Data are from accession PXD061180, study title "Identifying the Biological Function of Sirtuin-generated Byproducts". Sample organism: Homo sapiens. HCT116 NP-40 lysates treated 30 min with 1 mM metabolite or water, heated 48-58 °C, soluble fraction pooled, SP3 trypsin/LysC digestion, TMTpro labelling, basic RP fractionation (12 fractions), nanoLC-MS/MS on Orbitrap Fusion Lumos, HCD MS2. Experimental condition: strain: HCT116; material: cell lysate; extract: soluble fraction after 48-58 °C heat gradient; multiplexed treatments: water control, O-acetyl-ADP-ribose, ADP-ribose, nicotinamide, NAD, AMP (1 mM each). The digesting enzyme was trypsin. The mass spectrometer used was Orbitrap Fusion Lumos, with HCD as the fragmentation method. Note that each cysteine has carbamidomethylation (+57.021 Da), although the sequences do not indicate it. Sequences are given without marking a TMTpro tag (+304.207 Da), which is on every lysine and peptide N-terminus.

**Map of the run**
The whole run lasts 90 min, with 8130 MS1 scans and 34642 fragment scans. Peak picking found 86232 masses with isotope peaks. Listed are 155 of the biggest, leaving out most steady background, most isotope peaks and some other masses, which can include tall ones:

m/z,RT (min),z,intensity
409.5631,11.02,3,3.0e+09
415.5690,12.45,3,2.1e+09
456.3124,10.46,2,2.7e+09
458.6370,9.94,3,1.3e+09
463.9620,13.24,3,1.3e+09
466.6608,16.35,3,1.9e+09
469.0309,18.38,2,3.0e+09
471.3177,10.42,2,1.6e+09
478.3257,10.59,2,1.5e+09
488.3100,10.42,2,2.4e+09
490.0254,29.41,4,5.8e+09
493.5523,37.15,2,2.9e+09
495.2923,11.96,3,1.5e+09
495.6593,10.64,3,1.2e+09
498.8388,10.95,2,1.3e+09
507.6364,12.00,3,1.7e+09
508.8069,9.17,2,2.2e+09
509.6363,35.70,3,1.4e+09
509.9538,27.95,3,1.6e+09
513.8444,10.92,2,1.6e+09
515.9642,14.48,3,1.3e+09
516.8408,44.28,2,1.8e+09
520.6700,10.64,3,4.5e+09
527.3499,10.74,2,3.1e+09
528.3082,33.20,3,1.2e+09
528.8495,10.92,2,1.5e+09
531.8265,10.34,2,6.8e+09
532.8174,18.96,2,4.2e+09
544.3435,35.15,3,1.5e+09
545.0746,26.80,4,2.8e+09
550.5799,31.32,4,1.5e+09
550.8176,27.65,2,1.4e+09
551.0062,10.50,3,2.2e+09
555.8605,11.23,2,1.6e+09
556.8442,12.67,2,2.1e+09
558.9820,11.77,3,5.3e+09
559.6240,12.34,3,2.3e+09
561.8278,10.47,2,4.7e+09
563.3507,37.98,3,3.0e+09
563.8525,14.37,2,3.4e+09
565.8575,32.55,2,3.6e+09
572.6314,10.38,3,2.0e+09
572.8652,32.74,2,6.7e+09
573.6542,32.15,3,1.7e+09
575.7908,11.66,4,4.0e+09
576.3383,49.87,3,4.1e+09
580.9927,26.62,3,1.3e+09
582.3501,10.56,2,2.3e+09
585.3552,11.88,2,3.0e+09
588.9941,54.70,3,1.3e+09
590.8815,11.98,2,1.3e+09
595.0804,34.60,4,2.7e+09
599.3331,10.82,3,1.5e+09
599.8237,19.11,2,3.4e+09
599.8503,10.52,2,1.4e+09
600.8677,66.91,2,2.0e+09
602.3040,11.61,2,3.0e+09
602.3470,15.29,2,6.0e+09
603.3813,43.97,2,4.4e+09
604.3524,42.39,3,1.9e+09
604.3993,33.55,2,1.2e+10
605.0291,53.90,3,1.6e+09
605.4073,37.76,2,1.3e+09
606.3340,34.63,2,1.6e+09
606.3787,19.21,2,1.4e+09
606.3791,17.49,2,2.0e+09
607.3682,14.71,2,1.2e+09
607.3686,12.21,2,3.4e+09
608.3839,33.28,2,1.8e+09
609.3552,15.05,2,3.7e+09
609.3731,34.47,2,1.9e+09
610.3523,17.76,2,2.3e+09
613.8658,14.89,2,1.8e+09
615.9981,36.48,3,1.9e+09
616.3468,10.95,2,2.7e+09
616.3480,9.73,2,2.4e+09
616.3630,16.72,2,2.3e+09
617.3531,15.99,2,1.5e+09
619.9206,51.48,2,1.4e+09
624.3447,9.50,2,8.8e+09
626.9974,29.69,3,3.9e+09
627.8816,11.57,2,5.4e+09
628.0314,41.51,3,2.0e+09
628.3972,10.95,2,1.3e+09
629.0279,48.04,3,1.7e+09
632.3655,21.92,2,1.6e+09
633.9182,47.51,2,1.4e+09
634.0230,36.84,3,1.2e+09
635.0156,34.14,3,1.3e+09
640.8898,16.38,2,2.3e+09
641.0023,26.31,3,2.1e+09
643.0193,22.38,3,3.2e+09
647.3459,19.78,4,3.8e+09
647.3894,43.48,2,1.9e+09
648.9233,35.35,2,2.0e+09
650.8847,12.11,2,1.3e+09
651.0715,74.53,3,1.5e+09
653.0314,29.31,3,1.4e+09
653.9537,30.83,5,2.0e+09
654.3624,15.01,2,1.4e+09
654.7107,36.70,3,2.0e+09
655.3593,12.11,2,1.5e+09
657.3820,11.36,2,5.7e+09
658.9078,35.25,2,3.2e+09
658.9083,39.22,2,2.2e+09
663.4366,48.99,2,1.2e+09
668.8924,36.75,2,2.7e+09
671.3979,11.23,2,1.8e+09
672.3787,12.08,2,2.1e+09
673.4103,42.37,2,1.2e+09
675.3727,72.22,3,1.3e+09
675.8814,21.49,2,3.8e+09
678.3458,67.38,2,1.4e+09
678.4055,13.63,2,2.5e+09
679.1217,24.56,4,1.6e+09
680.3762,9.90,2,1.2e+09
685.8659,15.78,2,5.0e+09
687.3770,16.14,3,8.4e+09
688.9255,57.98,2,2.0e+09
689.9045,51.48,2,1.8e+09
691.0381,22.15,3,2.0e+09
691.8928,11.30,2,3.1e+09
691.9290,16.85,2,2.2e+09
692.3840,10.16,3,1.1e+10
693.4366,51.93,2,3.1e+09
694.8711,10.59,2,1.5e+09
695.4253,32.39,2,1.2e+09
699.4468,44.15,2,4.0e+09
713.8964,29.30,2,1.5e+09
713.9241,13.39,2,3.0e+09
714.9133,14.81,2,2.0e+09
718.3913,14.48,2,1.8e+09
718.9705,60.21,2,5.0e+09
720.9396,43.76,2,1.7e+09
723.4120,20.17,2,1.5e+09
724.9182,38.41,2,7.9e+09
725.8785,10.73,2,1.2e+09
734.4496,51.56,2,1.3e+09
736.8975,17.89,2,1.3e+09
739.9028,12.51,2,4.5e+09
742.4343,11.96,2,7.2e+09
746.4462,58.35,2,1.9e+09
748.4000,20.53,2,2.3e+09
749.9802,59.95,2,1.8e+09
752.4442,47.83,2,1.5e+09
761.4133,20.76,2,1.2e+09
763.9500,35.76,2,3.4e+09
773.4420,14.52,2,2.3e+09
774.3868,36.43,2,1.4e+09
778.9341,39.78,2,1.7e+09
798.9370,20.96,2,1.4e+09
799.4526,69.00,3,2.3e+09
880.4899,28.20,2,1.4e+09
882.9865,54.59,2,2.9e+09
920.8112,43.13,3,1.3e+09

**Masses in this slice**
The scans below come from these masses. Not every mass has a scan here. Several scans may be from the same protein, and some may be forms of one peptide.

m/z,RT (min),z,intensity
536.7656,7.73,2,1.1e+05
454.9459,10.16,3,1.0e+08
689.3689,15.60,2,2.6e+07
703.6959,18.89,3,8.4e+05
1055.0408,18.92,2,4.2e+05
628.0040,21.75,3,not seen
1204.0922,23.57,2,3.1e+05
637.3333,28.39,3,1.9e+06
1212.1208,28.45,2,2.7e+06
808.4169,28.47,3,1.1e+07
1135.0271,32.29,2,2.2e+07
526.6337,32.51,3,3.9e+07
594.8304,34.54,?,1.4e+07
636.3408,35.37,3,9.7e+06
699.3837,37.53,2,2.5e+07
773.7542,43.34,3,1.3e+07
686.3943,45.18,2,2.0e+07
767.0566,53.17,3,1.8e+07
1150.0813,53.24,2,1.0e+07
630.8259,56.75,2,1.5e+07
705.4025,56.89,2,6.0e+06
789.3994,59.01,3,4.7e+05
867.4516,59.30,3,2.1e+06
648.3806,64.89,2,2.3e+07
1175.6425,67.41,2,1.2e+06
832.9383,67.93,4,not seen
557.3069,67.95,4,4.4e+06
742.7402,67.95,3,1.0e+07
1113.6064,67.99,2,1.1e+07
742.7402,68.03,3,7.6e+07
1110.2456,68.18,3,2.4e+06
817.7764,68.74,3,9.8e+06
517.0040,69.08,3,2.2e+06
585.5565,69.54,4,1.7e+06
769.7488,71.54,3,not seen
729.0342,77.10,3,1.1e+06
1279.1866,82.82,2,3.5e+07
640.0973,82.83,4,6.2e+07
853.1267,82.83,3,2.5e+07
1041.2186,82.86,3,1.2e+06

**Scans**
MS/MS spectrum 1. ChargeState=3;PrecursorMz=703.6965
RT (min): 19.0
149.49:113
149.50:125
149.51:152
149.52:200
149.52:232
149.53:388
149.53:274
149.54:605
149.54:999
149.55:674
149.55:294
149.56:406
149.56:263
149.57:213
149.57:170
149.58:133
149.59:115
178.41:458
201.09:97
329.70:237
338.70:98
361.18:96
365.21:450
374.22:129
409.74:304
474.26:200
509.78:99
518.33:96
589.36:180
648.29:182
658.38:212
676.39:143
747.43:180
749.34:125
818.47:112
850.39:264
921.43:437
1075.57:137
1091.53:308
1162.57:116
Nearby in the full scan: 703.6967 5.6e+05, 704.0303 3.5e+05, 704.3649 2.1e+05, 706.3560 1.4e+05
Labelled peaks: y3 361.18; b3 518.33; b4 589.36; y6 648.29; b5-H2O 658.38; b5 676.39; b6 747.43; y7 749.34; b7 818.47; y8 850.39; y9 921.43; b10 1075.57; y11 1091.53; y12 1162.57
Likeliest peptide: AAAASAAEAGIATTGTEGER (0.99)
Protein: a variant or close relative of 26S proteasome non-ATPase regulatory subunit 4 (PSMD4, P55036)

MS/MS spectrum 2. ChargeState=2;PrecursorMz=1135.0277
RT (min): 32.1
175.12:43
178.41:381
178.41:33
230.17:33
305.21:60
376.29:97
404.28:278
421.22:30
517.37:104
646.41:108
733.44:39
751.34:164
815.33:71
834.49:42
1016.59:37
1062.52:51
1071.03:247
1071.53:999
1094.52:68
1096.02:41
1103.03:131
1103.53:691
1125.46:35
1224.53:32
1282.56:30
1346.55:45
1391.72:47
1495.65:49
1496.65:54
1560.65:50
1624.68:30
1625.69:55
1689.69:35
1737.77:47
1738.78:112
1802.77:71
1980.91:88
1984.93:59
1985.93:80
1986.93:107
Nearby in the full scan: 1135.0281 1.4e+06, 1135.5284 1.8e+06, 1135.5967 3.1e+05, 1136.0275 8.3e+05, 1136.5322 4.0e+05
Labelled peaks: y1 175.12; whole tag 305.21; a1 376.29; b1 404.28; y3-CH4SO 421.22; b2 517.37; b3 646.41; b4 733.44; y6-CH4SO 751.34; y6 815.33; b5 834.49; b7-CH4SO 1016.59; prec-CH4SO++ 1103.03; y9-CH4SO 1125.46; y10-CH4SO 1224.53
Likeliest peptide: VLESTM(ox)VCVDNSEYM(ox)R (0.90)
Protein: 26S proteasome non-ATPase regulatory subunit 4 (PSMD4, P55036)

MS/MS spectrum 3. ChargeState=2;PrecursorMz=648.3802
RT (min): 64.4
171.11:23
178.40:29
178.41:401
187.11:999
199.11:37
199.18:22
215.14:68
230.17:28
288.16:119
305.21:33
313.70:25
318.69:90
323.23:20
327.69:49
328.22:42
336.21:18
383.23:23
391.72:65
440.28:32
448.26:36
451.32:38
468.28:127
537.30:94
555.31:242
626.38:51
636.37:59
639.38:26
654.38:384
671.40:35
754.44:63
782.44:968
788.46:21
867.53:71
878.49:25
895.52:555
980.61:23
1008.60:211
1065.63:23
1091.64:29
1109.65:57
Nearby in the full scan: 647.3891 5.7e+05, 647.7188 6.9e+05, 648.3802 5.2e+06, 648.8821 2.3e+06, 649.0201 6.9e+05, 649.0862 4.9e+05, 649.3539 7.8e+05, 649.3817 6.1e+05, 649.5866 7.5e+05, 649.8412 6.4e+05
Labelled peaks: internal TP-CO 171.11; y2 187.11; internal TP 199.11; internal LT 215.14; y3 288.16; whole tag 305.21; internal LLT 328.22; y4-H2O 383.23; a1 440.28; b1 468.28; b2-H2O 537.30; b2 555.31; a3 626.38; b3-H2O 636.37; prec-H2O++ 639.38; b3 654.38; a4 754.44; b4 782.44; a5 867.53; b5-NH3 878.49; b5 895.52; a6 980.61; b6 1008.60; b7-H2O 1091.64; b7 1109.65
Likeliest peptide: YSVQLLTPA (0.99)
Protein: RuvB-like 1 (RUVBL1, Q9Y265)

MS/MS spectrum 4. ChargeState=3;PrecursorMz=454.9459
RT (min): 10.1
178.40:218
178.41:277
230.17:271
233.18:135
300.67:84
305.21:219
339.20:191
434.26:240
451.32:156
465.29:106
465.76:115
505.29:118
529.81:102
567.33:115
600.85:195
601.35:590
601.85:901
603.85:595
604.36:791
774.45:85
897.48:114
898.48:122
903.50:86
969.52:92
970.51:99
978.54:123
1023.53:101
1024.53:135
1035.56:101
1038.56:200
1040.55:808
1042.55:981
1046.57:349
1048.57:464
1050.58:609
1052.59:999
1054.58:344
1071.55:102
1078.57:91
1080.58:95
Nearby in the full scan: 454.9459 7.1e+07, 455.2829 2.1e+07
Labelled peaks: -
Likeliest peptide: unknown

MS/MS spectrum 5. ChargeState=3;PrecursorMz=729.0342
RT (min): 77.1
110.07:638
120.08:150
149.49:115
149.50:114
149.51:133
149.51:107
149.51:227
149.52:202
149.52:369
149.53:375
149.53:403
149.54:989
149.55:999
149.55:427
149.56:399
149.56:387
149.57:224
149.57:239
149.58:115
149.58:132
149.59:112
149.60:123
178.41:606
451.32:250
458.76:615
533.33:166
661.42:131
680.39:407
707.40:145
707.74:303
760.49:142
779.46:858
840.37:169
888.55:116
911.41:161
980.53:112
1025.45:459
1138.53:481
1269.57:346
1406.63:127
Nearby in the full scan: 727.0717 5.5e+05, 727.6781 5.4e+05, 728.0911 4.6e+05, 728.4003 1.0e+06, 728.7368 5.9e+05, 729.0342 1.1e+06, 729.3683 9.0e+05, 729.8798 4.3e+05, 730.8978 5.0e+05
Labelled peaks: imm H 110.07; imm F 120.08; b5++ 458.76; b2 533.33; b3 680.39; b4 779.46; y7 840.37; y8 911.41; y9 1025.45; y10 1138.53; y11 1269.57; y12 1406.63
Likeliest peptide: VEFVHMLNATMCATTR (0.99)
Protein: Serine--tRNA ligase, cytoplasmic (SARS1, P49591)

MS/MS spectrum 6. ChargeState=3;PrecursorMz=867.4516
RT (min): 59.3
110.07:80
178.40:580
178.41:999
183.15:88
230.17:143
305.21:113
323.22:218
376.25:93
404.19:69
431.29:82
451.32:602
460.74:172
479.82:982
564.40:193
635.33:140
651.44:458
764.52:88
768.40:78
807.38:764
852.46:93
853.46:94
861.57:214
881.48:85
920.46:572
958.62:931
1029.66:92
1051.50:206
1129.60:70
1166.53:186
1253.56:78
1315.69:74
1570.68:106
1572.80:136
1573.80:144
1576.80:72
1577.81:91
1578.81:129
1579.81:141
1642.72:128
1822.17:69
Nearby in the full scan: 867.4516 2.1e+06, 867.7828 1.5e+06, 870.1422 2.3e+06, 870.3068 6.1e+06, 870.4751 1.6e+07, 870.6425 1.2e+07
Labelled peaks: whole tag 305.21; b1 376.25; y5++ 431.29; y1 451.32; y6++ 479.82; y2 564.40; b4 635.33; y3 651.44; y4 764.52; b6 807.38; y5 861.57; b7 920.46; y6 958.62; y7 1029.66; b8 1051.50; b9 1166.53; b10 1253.56; b13 1570.68
Likeliest peptide: AGSDGDIMDSSTEAPPISIK isolated at M+1 (0.99)
Protein: Capping protein, Arp2/3 and myosin-I linker protein 2 (CARMIL2, Q6F5E8)

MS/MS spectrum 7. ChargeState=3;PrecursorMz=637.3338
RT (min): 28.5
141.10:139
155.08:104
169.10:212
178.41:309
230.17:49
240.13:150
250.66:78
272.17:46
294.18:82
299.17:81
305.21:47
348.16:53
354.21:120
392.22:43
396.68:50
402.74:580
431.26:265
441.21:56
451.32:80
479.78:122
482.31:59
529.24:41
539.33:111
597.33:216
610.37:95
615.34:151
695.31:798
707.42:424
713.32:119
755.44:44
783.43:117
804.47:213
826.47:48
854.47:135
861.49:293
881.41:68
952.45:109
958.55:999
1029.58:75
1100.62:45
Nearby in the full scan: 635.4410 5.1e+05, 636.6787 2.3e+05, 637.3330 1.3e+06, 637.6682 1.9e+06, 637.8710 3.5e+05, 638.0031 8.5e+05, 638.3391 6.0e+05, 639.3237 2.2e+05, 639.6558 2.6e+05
Labelled peaks: internal PA-CO 141.10; internal PG 155.08; internal PA 169.10; internal PAA 240.13; y2 272.17; whole tag 305.21; y7++ 354.21; y8++ 402.74; y10++ 479.78; y4 482.31; b2 529.24; y5 539.33; y6 610.37; b4-H3PO4 615.34; b4-H2O 695.31; y7 707.42; b4 713.32; b6-H3PO4 783.43; y8 804.47; b7-H3PO4 854.47; y9 861.49; b6 881.41; b7 952.45; y10 958.55; y11 1029.58; y12 1100.62
Likeliest peptide: GS(ph)PSPAAPGPPAGPLPR (0.95)
Protein: Capping protein, Arp2/3 and myosin-I linker protein 2 (CARMIL2, Q6F5E8)

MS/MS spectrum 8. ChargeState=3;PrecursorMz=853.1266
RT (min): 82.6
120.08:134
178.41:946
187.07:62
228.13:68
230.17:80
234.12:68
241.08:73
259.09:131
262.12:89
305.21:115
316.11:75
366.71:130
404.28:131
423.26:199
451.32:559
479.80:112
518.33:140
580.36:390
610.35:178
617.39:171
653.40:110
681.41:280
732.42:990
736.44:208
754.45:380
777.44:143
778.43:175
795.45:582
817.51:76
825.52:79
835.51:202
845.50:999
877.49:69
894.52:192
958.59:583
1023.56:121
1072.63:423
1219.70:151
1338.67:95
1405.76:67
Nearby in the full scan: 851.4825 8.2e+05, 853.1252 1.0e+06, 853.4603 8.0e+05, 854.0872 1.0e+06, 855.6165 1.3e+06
Labelled peaks: imm F 120.08; internal GE 187.07; internal IN 228.13; internal NF-CO 234.12; internal EE-H2O 241.08; internal EE 259.09; internal NF 262.12; whole tag 305.21; internal GEE 316.11; b1 404.28; y1 451.32; b2 518.33; y2 580.36; b3 617.39; y3 681.41; b4 732.42; y4-H2O 777.44; y4-NH3 778.43; y4 795.45; a5 817.51; b5 845.50; y5-NH3 877.49; y5 894.52; b6 958.59; y6 1023.56; b7 1072.63; b8 1219.70; y9 1338.67; b10 1405.76
Likeliest peptide: VNVDIINFGEEEVNTEK (0.99)
Protein: 26S proteasome non-ATPase regulatory subunit 4 (PSMD4, P55036) (or a close relative)

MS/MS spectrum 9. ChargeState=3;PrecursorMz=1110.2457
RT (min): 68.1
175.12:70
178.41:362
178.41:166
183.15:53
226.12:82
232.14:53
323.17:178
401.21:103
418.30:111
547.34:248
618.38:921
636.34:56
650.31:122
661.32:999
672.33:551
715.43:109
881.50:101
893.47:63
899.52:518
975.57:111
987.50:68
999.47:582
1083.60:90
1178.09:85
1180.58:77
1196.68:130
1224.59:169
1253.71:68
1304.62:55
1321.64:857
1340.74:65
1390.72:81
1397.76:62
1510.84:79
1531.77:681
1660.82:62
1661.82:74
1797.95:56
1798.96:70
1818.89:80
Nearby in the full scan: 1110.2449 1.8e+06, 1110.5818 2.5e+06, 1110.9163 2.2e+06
Labelled peaks: y1 175.12; internal PQ 226.12; internal PPQ 323.17; y3 401.21; b1 418.30; b2 547.34; b3 618.38; internal PPQPTE 650.31; y12++ 661.32; y6 672.33; b4 715.43; b6-H2O 881.50; b6 899.52; y9 999.47; b8 1083.60; b9 1196.68; y11 1224.59; b10 1253.71; y12-NH3 1304.62; y12 1321.64; b11 1340.74; b12 1397.76; b13 1510.84; y14 1531.77; y15 1660.82; y15 isotope 1661.82; b16 1797.95; b16 isotope 1798.96; y17 1818.89
Likeliest peptide: LEAPPSPSLGSGLGTEPLPPQPTEPSSPER (0.99)
Protein: Capping protein, Arp2/3 and myosin-I linker protein 2 (CARMIL2, Q6F5E8)

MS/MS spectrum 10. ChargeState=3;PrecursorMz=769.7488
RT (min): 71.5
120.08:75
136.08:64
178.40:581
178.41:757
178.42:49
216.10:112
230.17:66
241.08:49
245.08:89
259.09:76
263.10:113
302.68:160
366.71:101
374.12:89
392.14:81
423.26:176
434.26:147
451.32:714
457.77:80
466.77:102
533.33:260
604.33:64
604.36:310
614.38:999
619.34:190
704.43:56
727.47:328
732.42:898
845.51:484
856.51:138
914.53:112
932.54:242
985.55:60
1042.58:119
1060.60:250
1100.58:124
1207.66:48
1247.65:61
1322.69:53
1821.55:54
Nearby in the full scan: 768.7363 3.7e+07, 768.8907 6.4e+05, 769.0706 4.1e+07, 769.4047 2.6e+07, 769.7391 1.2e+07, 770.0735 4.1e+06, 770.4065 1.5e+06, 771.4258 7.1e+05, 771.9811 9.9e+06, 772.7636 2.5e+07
Labelled peaks: imm F 120.08; imm Y 136.08; internal SQ 216.10; internal EE-H2O 241.08; internal DE 245.08; internal EE 259.09; internal FD 263.10; internal DEE 374.12; internal FDE 392.14; b1 434.26; y1 451.32; b2 533.33; b3 604.36; y2 614.38; a4 704.43; y3 727.47; b4 732.42; b5 845.51; y4 856.51; b6-H2O 914.53; b6 932.54; y5 985.55; b7-H2O 1042.58; b7 1060.60; y6 1100.58; b8 1207.66; y7 1247.65; b9 1322.69
Likeliest peptide: EVAQLSQFDEELYK (0.99)
Protein: Serine--tRNA ligase, cytoplasmic (SARS1, P49591)

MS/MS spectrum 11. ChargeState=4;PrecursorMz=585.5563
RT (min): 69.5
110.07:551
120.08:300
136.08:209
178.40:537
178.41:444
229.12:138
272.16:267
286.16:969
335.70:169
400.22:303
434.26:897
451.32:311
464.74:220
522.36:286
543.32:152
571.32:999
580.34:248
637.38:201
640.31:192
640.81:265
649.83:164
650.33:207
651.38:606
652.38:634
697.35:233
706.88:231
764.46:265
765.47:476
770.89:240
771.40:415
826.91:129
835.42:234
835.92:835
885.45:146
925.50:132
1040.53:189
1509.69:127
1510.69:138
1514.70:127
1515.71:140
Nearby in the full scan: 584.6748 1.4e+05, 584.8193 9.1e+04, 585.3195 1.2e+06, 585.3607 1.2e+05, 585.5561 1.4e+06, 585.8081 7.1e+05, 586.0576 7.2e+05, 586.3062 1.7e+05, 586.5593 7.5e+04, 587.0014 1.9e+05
Labelled peaks: imm H 110.07; imm F 120.08; imm Y 136.08; internal VE 229.12; b2++ 286.16; b3++ 335.70; b4++ 400.22; b1 434.26; y1 451.32; b5++ 464.74; y2 522.36; a2 543.32; b2 571.32; y3 637.38; b8++ 640.31; b8++ isotope 640.81; y8++ 649.83; y8++ isotope 650.33; y10++ 770.89; y10++ isotope 771.40; y11-NH3++ 826.91; y11++ 835.42
Likeliest peptide: EHVEEISELFYDAK with a sodium ion in place of a proton (+21.982 Da) (unlocalised) (0.90)
Protein: RuvB-like 1 (RUVBL1, Q9Y265)

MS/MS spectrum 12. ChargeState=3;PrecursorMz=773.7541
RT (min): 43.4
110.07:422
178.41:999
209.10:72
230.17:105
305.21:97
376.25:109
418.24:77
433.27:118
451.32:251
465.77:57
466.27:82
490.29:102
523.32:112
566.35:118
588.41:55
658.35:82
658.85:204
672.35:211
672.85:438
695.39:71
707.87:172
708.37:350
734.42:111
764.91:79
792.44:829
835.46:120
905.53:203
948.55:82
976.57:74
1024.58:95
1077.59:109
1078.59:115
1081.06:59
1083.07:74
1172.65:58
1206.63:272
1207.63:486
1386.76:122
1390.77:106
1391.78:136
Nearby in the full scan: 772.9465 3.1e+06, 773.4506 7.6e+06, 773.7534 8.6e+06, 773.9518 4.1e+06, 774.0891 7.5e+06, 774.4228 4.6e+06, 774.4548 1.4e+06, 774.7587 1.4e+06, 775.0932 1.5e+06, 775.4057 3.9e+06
Labelled peaks: imm H 110.07; internal HA 209.10; whole tag 305.21; b1 433.27; y1 451.32; b2 490.29; y2 566.35; b9++ 672.35; y3 695.39; b10++ 707.87; b4 734.42; y4 792.44; b5 835.46; y5 905.53; b6 948.55; y6 976.57; b7 1077.59; b7 isotope 1078.59; b8 1206.63
Likeliest peptide: QGPFTLEEHALPEDK (0.99)
Protein: Pseudouridylate synthase TRUB1 (TRUB1, Q8WWH5)

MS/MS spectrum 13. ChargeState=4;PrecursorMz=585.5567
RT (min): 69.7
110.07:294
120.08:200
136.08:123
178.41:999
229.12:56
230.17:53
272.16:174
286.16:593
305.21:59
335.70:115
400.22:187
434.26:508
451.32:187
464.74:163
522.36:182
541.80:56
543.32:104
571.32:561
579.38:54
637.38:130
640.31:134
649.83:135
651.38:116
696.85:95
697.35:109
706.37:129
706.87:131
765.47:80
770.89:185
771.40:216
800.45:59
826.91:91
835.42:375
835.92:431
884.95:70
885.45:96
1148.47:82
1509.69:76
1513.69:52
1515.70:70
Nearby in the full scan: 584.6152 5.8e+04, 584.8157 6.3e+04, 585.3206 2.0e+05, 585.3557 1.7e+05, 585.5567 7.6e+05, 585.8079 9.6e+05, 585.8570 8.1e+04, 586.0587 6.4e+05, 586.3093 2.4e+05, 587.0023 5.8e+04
The same precursor as scan 11 and at about the same time. Shared peaks include that scan's b5++, b8++, y1, y2, y3, y8++, y10++ and y11++.
Labelled peaks: imm H 110.07; imm F 120.08; imm Y 136.08; internal VE 229.12; b2++ 286.16; whole tag 305.21; b3++ 335.70; b4++ 400.22; b1 434.26; y1 451.32; b5++ 464.74; y2 522.36; a2 543.32; b2 571.32; y3 637.38; b8++ 640.31; y8++ 649.83; b9++ 696.85; b9++ isotope 697.35; y9++ 706.37; y9++ isotope 706.87; y10++ 770.89; y10++ isotope 771.40; y4 800.45; y11++ 835.42; y11++ isotope 835.92; y12++ 884.95; y12++ isotope 885.45
Likeliest peptide: EHVEEISELFYDAK, carrying a sodium ion in place of a proton (+21.982 Da) at an undetermined site (0.90)
Protein: RuvB-like 1 (RUVBL1, Q9Y265)

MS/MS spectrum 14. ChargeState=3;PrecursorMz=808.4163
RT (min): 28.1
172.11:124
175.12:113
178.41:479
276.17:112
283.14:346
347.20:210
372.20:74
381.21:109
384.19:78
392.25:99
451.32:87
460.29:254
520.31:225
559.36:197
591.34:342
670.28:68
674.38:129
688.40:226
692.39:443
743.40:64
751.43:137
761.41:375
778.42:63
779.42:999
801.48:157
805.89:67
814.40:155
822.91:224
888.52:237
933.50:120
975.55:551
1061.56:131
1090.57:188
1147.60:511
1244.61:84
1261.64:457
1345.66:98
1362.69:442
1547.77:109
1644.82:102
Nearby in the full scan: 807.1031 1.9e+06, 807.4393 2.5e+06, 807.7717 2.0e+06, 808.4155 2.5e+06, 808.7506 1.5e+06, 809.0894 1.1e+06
Labelled peaks: y1 175.12; y2 276.17; internal PGQ 283.14; y3 347.20; internal PGQT 384.19; b1 392.25; y4 460.29; b2 520.31; y5 559.36; b3 591.34; b4-H2O 674.38; y6 688.40; b4 692.39; a5 751.43; b5-H2O 761.41; b5 779.42; y7 801.48; y16-NH3++ 814.40; y16++ 822.91; y8 888.52; b7 933.50; y9 975.55; b8 1061.56; y10 1090.57; y11 1147.60; y12-NH3 1244.61; y12 1261.64; y13-NH3 1345.66; y13 1362.69; y15 1547.77; y16 1644.82
Likeliest peptide: SQATSPGQTNGDSSLEVLATR (0.99)
Protein: PDZ and LIM domain protein 2 (PDLIM2, Q96JY6)

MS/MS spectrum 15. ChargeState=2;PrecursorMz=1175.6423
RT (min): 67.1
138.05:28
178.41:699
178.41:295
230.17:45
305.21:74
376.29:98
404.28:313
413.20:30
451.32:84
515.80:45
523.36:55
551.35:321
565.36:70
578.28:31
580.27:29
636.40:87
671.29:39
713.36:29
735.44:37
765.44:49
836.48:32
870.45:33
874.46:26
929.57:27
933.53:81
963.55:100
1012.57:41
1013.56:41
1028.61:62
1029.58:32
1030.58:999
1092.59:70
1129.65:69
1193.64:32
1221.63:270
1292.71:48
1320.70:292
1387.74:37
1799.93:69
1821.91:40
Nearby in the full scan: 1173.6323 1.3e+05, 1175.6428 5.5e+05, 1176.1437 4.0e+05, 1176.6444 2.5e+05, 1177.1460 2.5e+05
Labelled peaks: whole tag 305.21; a1 376.29; b1 404.28; internal PSLD 413.20; y1 451.32; a2 523.36; b2 551.35; y2 565.36; internal PPAEAN 580.27; y3 636.40; internal PSLDEE 671.29; b4 735.44; y4 765.44; y5 836.48; y6 933.53; b6 963.55; y7-H2O 1012.57; y7-NH3 1013.56; y7 1030.58; b7 1092.59; y8 1129.65; a8 1193.64; b8 1221.63; a9 1292.71; b9 1320.70; y10 1387.74; y14 1799.93
Likeliest peptide: VFPSLDEEVPPAEANK (0.99)
Protein: TPA-induced transmembrane protein (TTMP, Q5BVD1)

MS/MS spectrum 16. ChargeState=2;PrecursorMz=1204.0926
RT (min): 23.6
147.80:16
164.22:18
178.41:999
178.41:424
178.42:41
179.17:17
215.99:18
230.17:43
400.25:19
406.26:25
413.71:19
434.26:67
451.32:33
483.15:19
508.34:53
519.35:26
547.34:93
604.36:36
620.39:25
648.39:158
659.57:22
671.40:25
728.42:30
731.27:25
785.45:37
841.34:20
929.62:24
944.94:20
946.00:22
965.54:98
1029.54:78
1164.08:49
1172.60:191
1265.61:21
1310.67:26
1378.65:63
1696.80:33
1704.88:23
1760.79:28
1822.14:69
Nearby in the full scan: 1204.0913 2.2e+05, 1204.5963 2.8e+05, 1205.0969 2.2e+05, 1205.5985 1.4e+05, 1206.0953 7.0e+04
Labelled peaks: a1 406.26; b1 434.26; y1 451.32; y2 508.34; a2 519.35; b2 547.34; a3 620.39; b3 648.39; y3 671.40; y4 728.42; internal PCETEN 731.27; y5 785.45; y7-CH4SO 965.54; y7 1029.54; b9 1378.65
Likeliest peptide: ELTPCETENPM(ox)GGYGK (0.98)
Protein: RuvB-like 1 (RUVBL1, Q9Y265)

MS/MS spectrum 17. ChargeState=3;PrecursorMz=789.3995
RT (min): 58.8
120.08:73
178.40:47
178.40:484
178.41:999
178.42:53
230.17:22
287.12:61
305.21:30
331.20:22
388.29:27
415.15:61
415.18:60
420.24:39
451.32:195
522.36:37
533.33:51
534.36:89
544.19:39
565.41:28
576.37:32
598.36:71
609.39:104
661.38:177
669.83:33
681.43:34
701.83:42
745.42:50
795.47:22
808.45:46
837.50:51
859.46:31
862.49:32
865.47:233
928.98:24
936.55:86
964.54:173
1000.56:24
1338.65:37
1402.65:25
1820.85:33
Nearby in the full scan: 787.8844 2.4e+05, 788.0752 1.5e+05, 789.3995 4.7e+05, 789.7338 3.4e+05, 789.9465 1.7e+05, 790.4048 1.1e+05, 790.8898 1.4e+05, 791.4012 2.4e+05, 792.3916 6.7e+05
Labelled peaks: imm F 120.08; whole tag 305.21; internal PSDD 415.15; b1 420.24; y1 451.32; b2 533.33; y2-CH4SO 534.36; internal PSDDE 544.19; y2 598.36; b3 661.38; y9-CH4SO++ 669.83; y3-CH4SO 681.43; y9++ 701.83; y3 745.42; y4-CH4SO 795.47; b4 808.45; y4 859.46; b5 865.47; a6 936.55; b6 964.54; y9-CH4SO 1338.65; y9 1402.65
Likeliest peptide: DLQFGVPSDDENFM(ox)K (0.99)
Protein: TPA-induced transmembrane protein (TTMP, Q5BVD1)

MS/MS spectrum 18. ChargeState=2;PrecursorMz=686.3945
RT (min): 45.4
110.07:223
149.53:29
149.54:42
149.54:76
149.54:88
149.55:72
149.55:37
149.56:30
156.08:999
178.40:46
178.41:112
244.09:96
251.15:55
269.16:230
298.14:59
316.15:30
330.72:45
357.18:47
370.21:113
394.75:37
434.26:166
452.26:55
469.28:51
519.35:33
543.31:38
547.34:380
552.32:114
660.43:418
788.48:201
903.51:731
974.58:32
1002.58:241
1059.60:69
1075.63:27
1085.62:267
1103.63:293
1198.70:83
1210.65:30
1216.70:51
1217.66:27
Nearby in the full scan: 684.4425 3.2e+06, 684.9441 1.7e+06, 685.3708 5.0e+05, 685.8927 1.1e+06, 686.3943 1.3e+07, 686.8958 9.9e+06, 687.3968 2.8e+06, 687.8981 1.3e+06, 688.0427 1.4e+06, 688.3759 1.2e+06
Labelled peaks: imm H 110.07; y1 156.08; internal QD 244.09; y2-H2O 251.15; y2 269.16; internal DVT-H2O 298.14; internal DVT 316.15; internal IQD 357.18; y3 370.21; b1 434.26; y4 469.28; a2 519.35; b2 547.34; b3 660.43; b4 788.48; b5 903.51; a6 974.58; b6 1002.58; a7 1075.63; b7-H2O 1085.62; b7 1103.63; b8-H2O 1198.70; b8 1216.70
Likeliest peptide: EIIQDVTLH (0.99)
Protein: RuvB-like 1 (RUVBL1, Q9Y265)

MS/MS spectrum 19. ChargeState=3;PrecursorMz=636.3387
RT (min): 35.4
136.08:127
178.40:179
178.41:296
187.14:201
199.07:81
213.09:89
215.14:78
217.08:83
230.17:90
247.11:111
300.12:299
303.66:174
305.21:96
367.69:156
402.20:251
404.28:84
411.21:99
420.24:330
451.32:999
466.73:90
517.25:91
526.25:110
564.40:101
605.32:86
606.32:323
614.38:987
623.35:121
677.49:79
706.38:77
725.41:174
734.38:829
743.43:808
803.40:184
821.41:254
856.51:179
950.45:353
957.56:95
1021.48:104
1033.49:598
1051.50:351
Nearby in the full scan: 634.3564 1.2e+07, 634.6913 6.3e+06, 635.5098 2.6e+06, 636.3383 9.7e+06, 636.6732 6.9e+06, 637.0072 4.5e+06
Labelled peaks: imm Y 136.08; internal TI-CO 187.14; internal SE-H2O 199.07; internal TI 215.14; internal SE 217.08; whole tag 305.21; b1 420.24; y1 451.32; b2 606.32; y2 614.38; a3 706.38; y3-H2O 725.41; b3 734.38; y3 743.43; b4-H2O 803.40; b4 821.41; y4 856.51; b5 950.45; y5 957.56; b6-H2O 1033.49; b6 1051.50
Likeliest peptide: DWQSETIEYK (0.99)
Protein: Cordon-bleu protein-like 1 (COBLL1, Q53SF7)

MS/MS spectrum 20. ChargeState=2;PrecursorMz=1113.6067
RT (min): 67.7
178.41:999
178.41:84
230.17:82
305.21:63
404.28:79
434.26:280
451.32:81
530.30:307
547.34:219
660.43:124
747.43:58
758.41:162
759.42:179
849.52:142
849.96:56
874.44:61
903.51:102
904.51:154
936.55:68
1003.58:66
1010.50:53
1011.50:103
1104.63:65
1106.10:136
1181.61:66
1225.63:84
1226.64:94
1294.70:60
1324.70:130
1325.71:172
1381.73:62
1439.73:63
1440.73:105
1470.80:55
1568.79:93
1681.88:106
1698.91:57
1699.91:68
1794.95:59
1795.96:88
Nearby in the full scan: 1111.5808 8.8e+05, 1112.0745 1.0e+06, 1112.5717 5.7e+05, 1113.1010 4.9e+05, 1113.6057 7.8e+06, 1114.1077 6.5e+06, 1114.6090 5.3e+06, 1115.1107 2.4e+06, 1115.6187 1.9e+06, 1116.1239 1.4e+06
Compared with scan 18, this peptide measures about 854.42 Da heavier. Shared peaks include that scan's b1, b2, b3 and b5. Moved by the same mass: scan 18's y1 to 1010.50 (y9 here).
Labelled peaks: whole tag 305.21; b1 434.26; y5 530.30; b2 547.34; b3 660.43; y7 758.41; b5 903.51; y9 1010.50; b13 1795.96
Likeliest peptide: EIIQDVTLHDLDVANAR (0.99)
Protein: RuvB-like 1 (RUVBL1, Q9Y265)

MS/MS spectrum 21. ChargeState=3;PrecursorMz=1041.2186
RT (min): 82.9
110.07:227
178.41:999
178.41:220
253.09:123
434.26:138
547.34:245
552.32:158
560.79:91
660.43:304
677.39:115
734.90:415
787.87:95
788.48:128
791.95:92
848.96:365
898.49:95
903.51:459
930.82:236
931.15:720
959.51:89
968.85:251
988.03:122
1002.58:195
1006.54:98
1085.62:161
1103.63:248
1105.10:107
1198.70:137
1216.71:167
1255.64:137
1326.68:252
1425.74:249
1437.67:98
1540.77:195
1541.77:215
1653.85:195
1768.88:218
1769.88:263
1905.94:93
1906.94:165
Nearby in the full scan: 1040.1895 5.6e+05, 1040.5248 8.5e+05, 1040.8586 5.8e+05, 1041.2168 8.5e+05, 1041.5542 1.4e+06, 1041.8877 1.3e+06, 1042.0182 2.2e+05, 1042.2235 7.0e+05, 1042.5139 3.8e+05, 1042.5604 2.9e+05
Compared with scan 20, this peptide measures about 895.44 Da heavier. Recurring here: that scan's b1, b2, b3 and b5. Shifted by that mass: scan 20's y5 to 1425.74 (y14 here), y7 to 1653.85 (y16 here), y9 to 1905.94 (y18 here).
Labelled peaks: imm H 110.07; internal HD 253.09; b1 434.26; b2 547.34; b3 660.43; b9++ 677.39; b10++ 734.90; b4 788.48; b12++ 848.96; b13++ 898.49; b5 903.51; b6 1002.58; b7-H2O 1085.62; b7 1103.63; b8-H2O 1198.70; b8 1216.71; y12 1255.64; y13 1326.68; y14 1425.74; y15 1540.77; y15 isotope 1541.77; y16 1653.85; y17 1768.88; y17 isotope 1769.88; y18 1905.94; y18 isotope 1906.94
Likeliest peptide: EIIQDVTLHDLDVANARPQGGQDILS (0.99)
Protein: RuvB-like 1 (RUVBL1, Q9Y265)

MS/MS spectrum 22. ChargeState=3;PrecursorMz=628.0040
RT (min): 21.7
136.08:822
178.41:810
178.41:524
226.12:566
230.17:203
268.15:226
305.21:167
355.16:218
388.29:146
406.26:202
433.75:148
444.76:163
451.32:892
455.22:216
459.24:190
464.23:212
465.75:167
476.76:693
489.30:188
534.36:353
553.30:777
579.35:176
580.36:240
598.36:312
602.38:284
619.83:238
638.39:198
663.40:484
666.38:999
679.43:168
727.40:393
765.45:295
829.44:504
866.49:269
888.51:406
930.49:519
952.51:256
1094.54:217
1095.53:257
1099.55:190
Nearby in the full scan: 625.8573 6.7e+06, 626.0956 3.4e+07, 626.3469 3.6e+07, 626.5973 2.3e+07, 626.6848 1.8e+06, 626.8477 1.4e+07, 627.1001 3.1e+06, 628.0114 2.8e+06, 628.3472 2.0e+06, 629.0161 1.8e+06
Labelled peaks: imm Y 136.08; internal PQ 226.12; whole tag 305.21; internal PQE 355.16; b1 406.26; y5-CH4SO++ 444.76; y1 451.32; y5++ 476.76; b2-CH4SO 489.30; y2-CH4SO 534.36; b2 553.30; y2 598.36; b3-CH4SO 602.38; a3 638.39; y3-CH4SO 663.40; b3 666.38; y3 727.40; b4-CH4SO 765.45; b4 829.44; b5-CH4SO 866.49; y5-CH4SO 888.51; b5 930.49; y5 952.51
Likeliest peptide: TM(ox)LYTPQEM(ox)K (0.99)
Protein: RuvB-like 1 (RUVBL1, Q9Y265)

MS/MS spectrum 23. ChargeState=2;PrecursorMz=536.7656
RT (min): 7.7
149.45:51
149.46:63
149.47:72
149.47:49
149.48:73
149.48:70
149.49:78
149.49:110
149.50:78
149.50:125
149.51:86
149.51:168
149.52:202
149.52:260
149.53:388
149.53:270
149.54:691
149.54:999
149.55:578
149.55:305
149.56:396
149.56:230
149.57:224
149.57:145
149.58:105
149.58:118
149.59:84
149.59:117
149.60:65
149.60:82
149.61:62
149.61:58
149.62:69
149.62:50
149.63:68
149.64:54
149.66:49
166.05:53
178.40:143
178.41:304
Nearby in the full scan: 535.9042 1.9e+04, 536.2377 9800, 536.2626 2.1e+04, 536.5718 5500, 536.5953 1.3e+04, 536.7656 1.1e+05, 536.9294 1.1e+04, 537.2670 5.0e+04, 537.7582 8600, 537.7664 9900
Labelled peaks: -
Likeliest peptide: none found

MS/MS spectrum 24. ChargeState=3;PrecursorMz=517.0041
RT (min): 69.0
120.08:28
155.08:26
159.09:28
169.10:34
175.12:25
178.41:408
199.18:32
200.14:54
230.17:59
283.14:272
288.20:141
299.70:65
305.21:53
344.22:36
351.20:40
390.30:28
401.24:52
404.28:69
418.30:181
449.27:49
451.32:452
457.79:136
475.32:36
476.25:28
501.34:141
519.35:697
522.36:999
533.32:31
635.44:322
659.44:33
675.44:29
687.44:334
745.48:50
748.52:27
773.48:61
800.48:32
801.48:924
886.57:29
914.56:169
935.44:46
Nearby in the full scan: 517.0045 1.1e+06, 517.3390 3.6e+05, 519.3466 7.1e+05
Labelled peaks: internal PA 169.10; internal PAN 283.14; whole tag 305.21; y7+++ 344.22; a1 390.30; b1 418.30; y1 451.32; b2-H2O 501.34; b2 519.35; y2 522.36; y3 635.44; a4 659.44; b4 687.44; y4 748.52; a5 773.48; b5 801.48; a6 886.57; b6 914.56
Likeliest peptide: LTPANLLAK (0.99)
Protein: RuvB-like 1 (RUVBL1, Q9Y265)

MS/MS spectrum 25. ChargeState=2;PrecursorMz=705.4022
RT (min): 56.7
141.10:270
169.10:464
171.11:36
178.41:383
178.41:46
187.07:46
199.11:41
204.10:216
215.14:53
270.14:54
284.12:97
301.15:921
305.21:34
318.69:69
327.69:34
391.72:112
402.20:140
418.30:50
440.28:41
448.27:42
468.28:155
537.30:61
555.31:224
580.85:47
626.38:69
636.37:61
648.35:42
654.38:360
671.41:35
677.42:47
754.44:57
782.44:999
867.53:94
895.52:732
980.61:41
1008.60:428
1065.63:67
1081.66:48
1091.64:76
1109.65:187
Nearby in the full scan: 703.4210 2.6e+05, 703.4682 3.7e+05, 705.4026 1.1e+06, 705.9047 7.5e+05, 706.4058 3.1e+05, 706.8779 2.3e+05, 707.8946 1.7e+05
Against scan 3, this peptide measures about 114.04 Da heavier. The peaks in common include scan 3's b1, b2, b3, b4, b5, b6 and b7. Shifted by that mass: scan 3's y2 to 301.15 (y3 here), y3 to 402.20 (y4 here).
Labelled peaks: internal PA-CO 141.10; internal PA 169.10; internal TP-CO 171.11; y2-NH3 187.07; internal TP 199.11; y2 204.10; internal LT 215.14; internal TPA 270.14; y3-NH3 284.12; y3 301.15; whole tag 305.21; y4 402.20; a1 440.28; b1 468.28; b2-H2O 537.30; b2 555.31; a3 626.38; b3-H2O 636.37; b3 654.38; a4 754.44; b4 782.44; a5 867.53; b5 895.52; a6 980.61; b6 1008.60; a7 1081.66; b7-H2O 1091.64; b7 1109.65
Likeliest peptide: YSVQLLTPAN (0.99)
Protein: RuvB-like 1 (RUVBL1, Q9Y265)

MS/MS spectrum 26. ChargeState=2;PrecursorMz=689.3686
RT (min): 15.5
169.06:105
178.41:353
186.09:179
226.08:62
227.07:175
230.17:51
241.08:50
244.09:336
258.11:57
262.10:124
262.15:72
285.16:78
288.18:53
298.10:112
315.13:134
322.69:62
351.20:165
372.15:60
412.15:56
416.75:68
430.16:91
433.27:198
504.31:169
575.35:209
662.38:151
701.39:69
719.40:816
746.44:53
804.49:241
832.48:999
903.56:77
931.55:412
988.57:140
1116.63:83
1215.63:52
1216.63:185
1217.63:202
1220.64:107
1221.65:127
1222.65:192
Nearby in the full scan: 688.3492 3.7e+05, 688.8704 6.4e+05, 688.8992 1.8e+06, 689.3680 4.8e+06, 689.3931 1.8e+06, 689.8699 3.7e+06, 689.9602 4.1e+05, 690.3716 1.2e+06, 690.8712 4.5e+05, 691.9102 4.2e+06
Labelled peaks: internal GQ 186.09; y2-H2O 244.09; internal QE 258.11; y2 262.10; internal VGQ 285.16; internal GQE 315.13; y3-H2O 372.15; y4-NH3 430.16; b1 433.27; b2 504.31; b3 575.35; b4 662.38; b5-H2O 701.39; b5 719.40; a6 804.49; b6 832.48; a7 903.56; b7 931.55; b8 988.57; b9 1116.63
Likeliest peptide: QAASGLVGQEN (0.99)
Protein: RuvB-like 1 (RUVBL1, Q9Y265)

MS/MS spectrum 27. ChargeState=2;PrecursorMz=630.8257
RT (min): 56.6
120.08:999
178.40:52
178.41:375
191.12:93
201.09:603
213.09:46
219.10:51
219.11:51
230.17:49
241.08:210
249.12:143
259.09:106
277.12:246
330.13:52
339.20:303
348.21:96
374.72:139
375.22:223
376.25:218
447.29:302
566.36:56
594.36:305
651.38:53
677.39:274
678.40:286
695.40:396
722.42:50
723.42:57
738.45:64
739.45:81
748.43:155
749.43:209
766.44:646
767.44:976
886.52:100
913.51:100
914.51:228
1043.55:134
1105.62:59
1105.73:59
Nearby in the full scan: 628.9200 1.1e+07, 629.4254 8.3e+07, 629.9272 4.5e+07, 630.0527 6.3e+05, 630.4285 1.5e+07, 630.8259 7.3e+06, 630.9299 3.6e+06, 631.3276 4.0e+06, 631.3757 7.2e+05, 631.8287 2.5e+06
Labelled peaks: imm F 120.08; internal AF-CO 191.12; y2-H2O 201.09; y2 219.10; internal AF 219.11; internal EE-H2O 241.08; internal FT 249.12; internal EE 259.09; internal FE 277.12; y3-H2O 330.13; b1 376.25; b2 447.29; a3 566.36; b3 594.36; b4-H2O 677.39; b4 695.40; a5 738.45; b5-H2O 748.43; b5 766.44; b6 913.51
Likeliest peptide: AAFTAFEEA (0.99)
Protein: Coiled-coil domain-containing protein 124 (CCDC124, Q96CT7)

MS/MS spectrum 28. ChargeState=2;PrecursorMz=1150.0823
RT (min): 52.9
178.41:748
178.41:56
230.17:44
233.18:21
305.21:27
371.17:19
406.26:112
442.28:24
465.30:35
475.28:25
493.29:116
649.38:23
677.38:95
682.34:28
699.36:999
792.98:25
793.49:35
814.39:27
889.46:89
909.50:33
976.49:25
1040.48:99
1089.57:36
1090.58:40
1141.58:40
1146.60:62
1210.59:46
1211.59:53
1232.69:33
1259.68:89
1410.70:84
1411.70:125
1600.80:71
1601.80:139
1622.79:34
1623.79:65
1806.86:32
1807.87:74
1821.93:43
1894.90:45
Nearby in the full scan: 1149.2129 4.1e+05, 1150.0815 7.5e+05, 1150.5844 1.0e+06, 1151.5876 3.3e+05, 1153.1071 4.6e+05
Labelled peaks: whole tag 305.21; internal PCL 371.17; b1 406.26; y4 442.28; a2 465.30; b2-H2O 475.28; b2 493.29; a4 649.38; b4 677.38; y6-NH3 682.34; y6 699.36; y7 814.39; b6 889.46; b7 976.49; y9 1040.48; b8 1089.57; b8 isotope 1090.58; prec-NH3++ 1141.58; b9 1146.60; y11 1210.59; y11 isotope 1211.59; b10 1259.68; y13 1410.70; y13 isotope 1411.70; b13 1600.80; y15 1622.79; y15 isotope 1623.79; y17 1806.86
Likeliest peptide: TSPSPDSLGLPEDPCLGPR (0.99)
Protein: Capping protein, Arp2/3 and myosin-I linker protein 2 (CARMIL2, Q6F5E8)

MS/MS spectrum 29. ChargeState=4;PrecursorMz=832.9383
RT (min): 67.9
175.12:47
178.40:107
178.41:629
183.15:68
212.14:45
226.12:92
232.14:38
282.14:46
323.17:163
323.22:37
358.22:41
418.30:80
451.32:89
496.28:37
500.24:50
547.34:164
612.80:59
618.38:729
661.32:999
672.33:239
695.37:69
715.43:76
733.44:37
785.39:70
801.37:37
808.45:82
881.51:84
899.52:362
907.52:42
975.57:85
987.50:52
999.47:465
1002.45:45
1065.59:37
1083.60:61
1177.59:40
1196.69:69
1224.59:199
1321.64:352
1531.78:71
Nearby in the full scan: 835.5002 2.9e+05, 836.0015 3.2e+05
Same neutral mass as scan 9, in a different charge state and at about the same time. Recurring here: scan 9's b9, y1, y6, y9, y11, y12, y12++ and y14.
Labelled peaks: y1 175.12; internal PQ 226.12; internal PPS 282.14; internal PPQ 323.17; b1 418.30; y9++ 500.24; b2 547.34; y11++ 612.80; b3 618.38; y12++ 661.32; y6 672.33; b4 715.43; y7 801.37; b6-H2O 881.51; b6 899.52; y9 999.47; b8-H2O 1065.59; b8 1083.60; b9 1196.69; y11 1224.59; y12 1321.64; y14 1531.78
Likeliest peptide: LEAPPSPSLGSGLGTEPLPPQPTEPSSPER (0.90)
Protein: Capping protein, Arp2/3 and myosin-I linker protein 2 (CARMIL2, Q6F5E8)

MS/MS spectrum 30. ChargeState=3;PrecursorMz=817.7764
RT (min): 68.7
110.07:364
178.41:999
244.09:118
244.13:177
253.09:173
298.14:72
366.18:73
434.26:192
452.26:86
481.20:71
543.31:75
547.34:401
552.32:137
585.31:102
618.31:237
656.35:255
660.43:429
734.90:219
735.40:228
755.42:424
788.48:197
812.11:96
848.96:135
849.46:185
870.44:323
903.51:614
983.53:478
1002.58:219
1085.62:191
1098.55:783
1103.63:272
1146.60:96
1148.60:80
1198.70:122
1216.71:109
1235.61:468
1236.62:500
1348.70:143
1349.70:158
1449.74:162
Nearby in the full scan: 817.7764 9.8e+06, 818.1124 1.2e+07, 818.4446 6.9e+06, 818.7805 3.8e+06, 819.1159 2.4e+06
Relative to scan 20, this peptide measures about 225.11 Da heavier. The peaks in common include scan 20's b1, b2, b3 and b5. Moved by the same mass: that scan's y5 to 755.42 (y7 here), y7 to 983.53 (y9 here), y9 to 1235.61 (y11 here).
Labelled peaks: imm H 110.07; internal QD 244.09; y2 244.13; internal HD 253.09; internal LHD 366.18; b1 434.26; internal HDLD 481.20; b2 547.34; y5 585.31; y11++ 618.31; y6 656.35; b3 660.43; b10++ 734.90; b10++ isotope 735.40; y7 755.42; b4 788.48; prec-NH3+++ 812.11; b12++ 848.96; b12++ isotope 849.46; y8 870.44; b5 903.51; y9 983.53; b6 1002.58; b7-H2O 1085.62; y10 1098.55; b7 1103.63; b8-H2O 1198.70; b8 1216.71; y11 1235.61; y11 isotope 1236.62; y12 1348.70; y12 isotope 1349.70; y13 1449.74
Likeliest peptide: EIIQDVTLHDLDVANARPQ (0.99)
Protein: RuvB-like 1 (RUVBL1, Q9Y265)

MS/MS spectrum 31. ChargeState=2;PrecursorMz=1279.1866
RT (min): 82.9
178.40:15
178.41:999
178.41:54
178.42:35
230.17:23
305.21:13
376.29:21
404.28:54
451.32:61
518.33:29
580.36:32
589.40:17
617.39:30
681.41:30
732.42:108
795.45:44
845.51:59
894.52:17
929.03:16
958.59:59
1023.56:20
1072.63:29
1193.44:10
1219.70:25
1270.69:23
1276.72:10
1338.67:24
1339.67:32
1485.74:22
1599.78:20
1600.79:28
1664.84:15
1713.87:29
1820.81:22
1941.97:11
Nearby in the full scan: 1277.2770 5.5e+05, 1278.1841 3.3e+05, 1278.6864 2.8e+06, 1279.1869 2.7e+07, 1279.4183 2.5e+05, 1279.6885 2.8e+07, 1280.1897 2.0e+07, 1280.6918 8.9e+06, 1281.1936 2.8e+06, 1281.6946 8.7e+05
The same neutral mass as scan 8, at another charge and at about the same time. Shared peaks include that scan's b8, y1, y2, y3, y4, y5, y6 and y9.
Labelled peaks: whole tag 305.21; a1 376.29; b1 404.28; y1 451.32; b2 518.33; y2 580.36; a3 589.40; b3 617.39; y3 681.41; b4 732.42; y4 795.45; b5 845.51; y5 894.52; b6 958.59; y6 1023.56; b7 1072.63; b8 1219.70; b9 1276.72; y9 1338.67; y9 isotope 1339.67; y10 1485.74; y11 1599.78; y11 isotope 1600.79
Likeliest peptide: VNVDIINFGEEEVNTEK (0.99)
Protein: 26S proteasome non-ATPase regulatory subunit 4 (PSMD4, P55036) (or a close relative)

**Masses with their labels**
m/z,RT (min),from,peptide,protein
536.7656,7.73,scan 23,unknown,-
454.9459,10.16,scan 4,unknown,-
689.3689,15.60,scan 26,QAASGLVGQEN,RUVBL1
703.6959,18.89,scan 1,AAAASAAEAGIATTGTEGER,a variant or close relative of PSMD4
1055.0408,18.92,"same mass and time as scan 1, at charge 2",AAAASAAEAGIATTGTEGER,a variant or close relative of PSMD4
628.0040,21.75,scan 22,TM(ox)LYTPQEM(ox)K,RUVBL1
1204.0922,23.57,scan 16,ELTPCETENPM(ox)GGYGK,RUVBL1
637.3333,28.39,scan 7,GS(ph)PSPAAPGPPAGPLPR,CARMIL2
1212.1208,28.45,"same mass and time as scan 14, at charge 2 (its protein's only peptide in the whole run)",SQATSPGQTNGDSSLEVLATR,PDLIM2 (rests on one peptide)
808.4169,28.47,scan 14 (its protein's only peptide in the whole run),SQATSPGQTNGDSSLEVLATR,PDLIM2 (rests on one peptide)
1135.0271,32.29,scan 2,VLESTM(ox)VCVDNSEYM(ox)R,PSMD4
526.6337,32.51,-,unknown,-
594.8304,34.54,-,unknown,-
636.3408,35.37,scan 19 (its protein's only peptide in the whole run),DWQSETIEYK,COBLL1 (rests on one peptide)
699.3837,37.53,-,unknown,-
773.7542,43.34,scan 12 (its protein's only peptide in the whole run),QGPFTLEEHALPEDK,TRUB1 (rests on one peptide)
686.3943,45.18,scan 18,EIIQDVTLH,RUVBL1
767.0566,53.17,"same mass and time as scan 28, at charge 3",TSPSPDSLGLPEDPCLGPR,CARMIL2
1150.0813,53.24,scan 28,TSPSPDSLGLPEDPCLGPR,CARMIL2
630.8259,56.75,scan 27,AAFTAFEEA,CCDC124
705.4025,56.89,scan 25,YSVQLLTPAN,RUVBL1
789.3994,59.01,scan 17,DLQFGVPSDDENFM(ox)K,TTMP
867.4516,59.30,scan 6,AGSDGDIMDSSTEAPPISIK isolated at M+1,CARMIL2
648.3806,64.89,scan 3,YSVQLLTPA,RUVBL1
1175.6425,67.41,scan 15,VFPSLDEEVPPAEANK,TTMP
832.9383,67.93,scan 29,LEAPPSPSLGSGLGTEPLPPQPTEPSSPER,CARMIL2
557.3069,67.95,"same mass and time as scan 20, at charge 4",EIIQDVTLHDLDVANAR,RUVBL1
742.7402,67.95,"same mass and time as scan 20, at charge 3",EIIQDVTLHDLDVANAR,RUVBL1
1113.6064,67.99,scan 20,EIIQDVTLHDLDVANAR,RUVBL1
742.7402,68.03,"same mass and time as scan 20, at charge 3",EIIQDVTLHDLDVANAR,RUVBL1
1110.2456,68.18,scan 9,LEAPPSPSLGSGLGTEPLPPQPTEPSSPER,CARMIL2
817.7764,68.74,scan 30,EIIQDVTLHDLDVANARPQ,RUVBL1
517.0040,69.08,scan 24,LTPANLLAK,RUVBL1
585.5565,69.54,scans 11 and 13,"EHVEEISELFYDAK plus a sodium ion in place of a proton (+21.982 Da), site not determined",RUVBL1
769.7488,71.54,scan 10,EVAQLSQFDEELYK,SARS1
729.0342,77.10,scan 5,VEFVHMLNATMCATTR,SARS1
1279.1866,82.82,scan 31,VNVDIINFGEEEVNTEK,PSMD4 (or a close relative)
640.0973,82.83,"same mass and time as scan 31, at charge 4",VNVDIINFGEEEVNTEK,PSMD4 (or a close relative)
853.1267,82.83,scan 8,VNVDIINFGEEEVNTEK,PSMD4 (or a close relative)
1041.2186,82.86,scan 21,EIIQDVTLHDLDVANARPQGGQDILS,RUVBL1

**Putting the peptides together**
- Scans 1, 2, 8 and 31: 3 peptides of 26S proteasome non-ATPase regulatory subunit 4 (PSMD4, P55036) or of its close relatives.
- Scans 3, 11, 13, 16, 18, 20, 21, 22, 24, 25, 26 and 30: 11 peptides of RuvB-like 1 (RUVBL1, Q9Y265). These scans cover residues 34-44, 137-152, 233-258, 363-372, 405-418 and 428-441 of its 456 residues.
- Scans 5 and 10: 2 peptides of Serine--tRNA ligase, cytoplasmic (SARS1, P49591). These scans cover residues 236-249 and 420-435 of its 514 residues.
- Scans 6, 7, 9, 28 and 29: 4 peptides of Capping protein, Arp2/3 and myosin-I linker protein 2 (CARMIL2, Q6F5E8). These scans cover residues 990-1006, 1244-1263, 1325-1343 and 1390-1419 of its 1435 residues.
- Scans 15 and 17: 2 peptides of TPA-induced transmembrane protein (TTMP, Q5BVD1). These scans cover residues 34-49 and 165-179 of its 217 residues.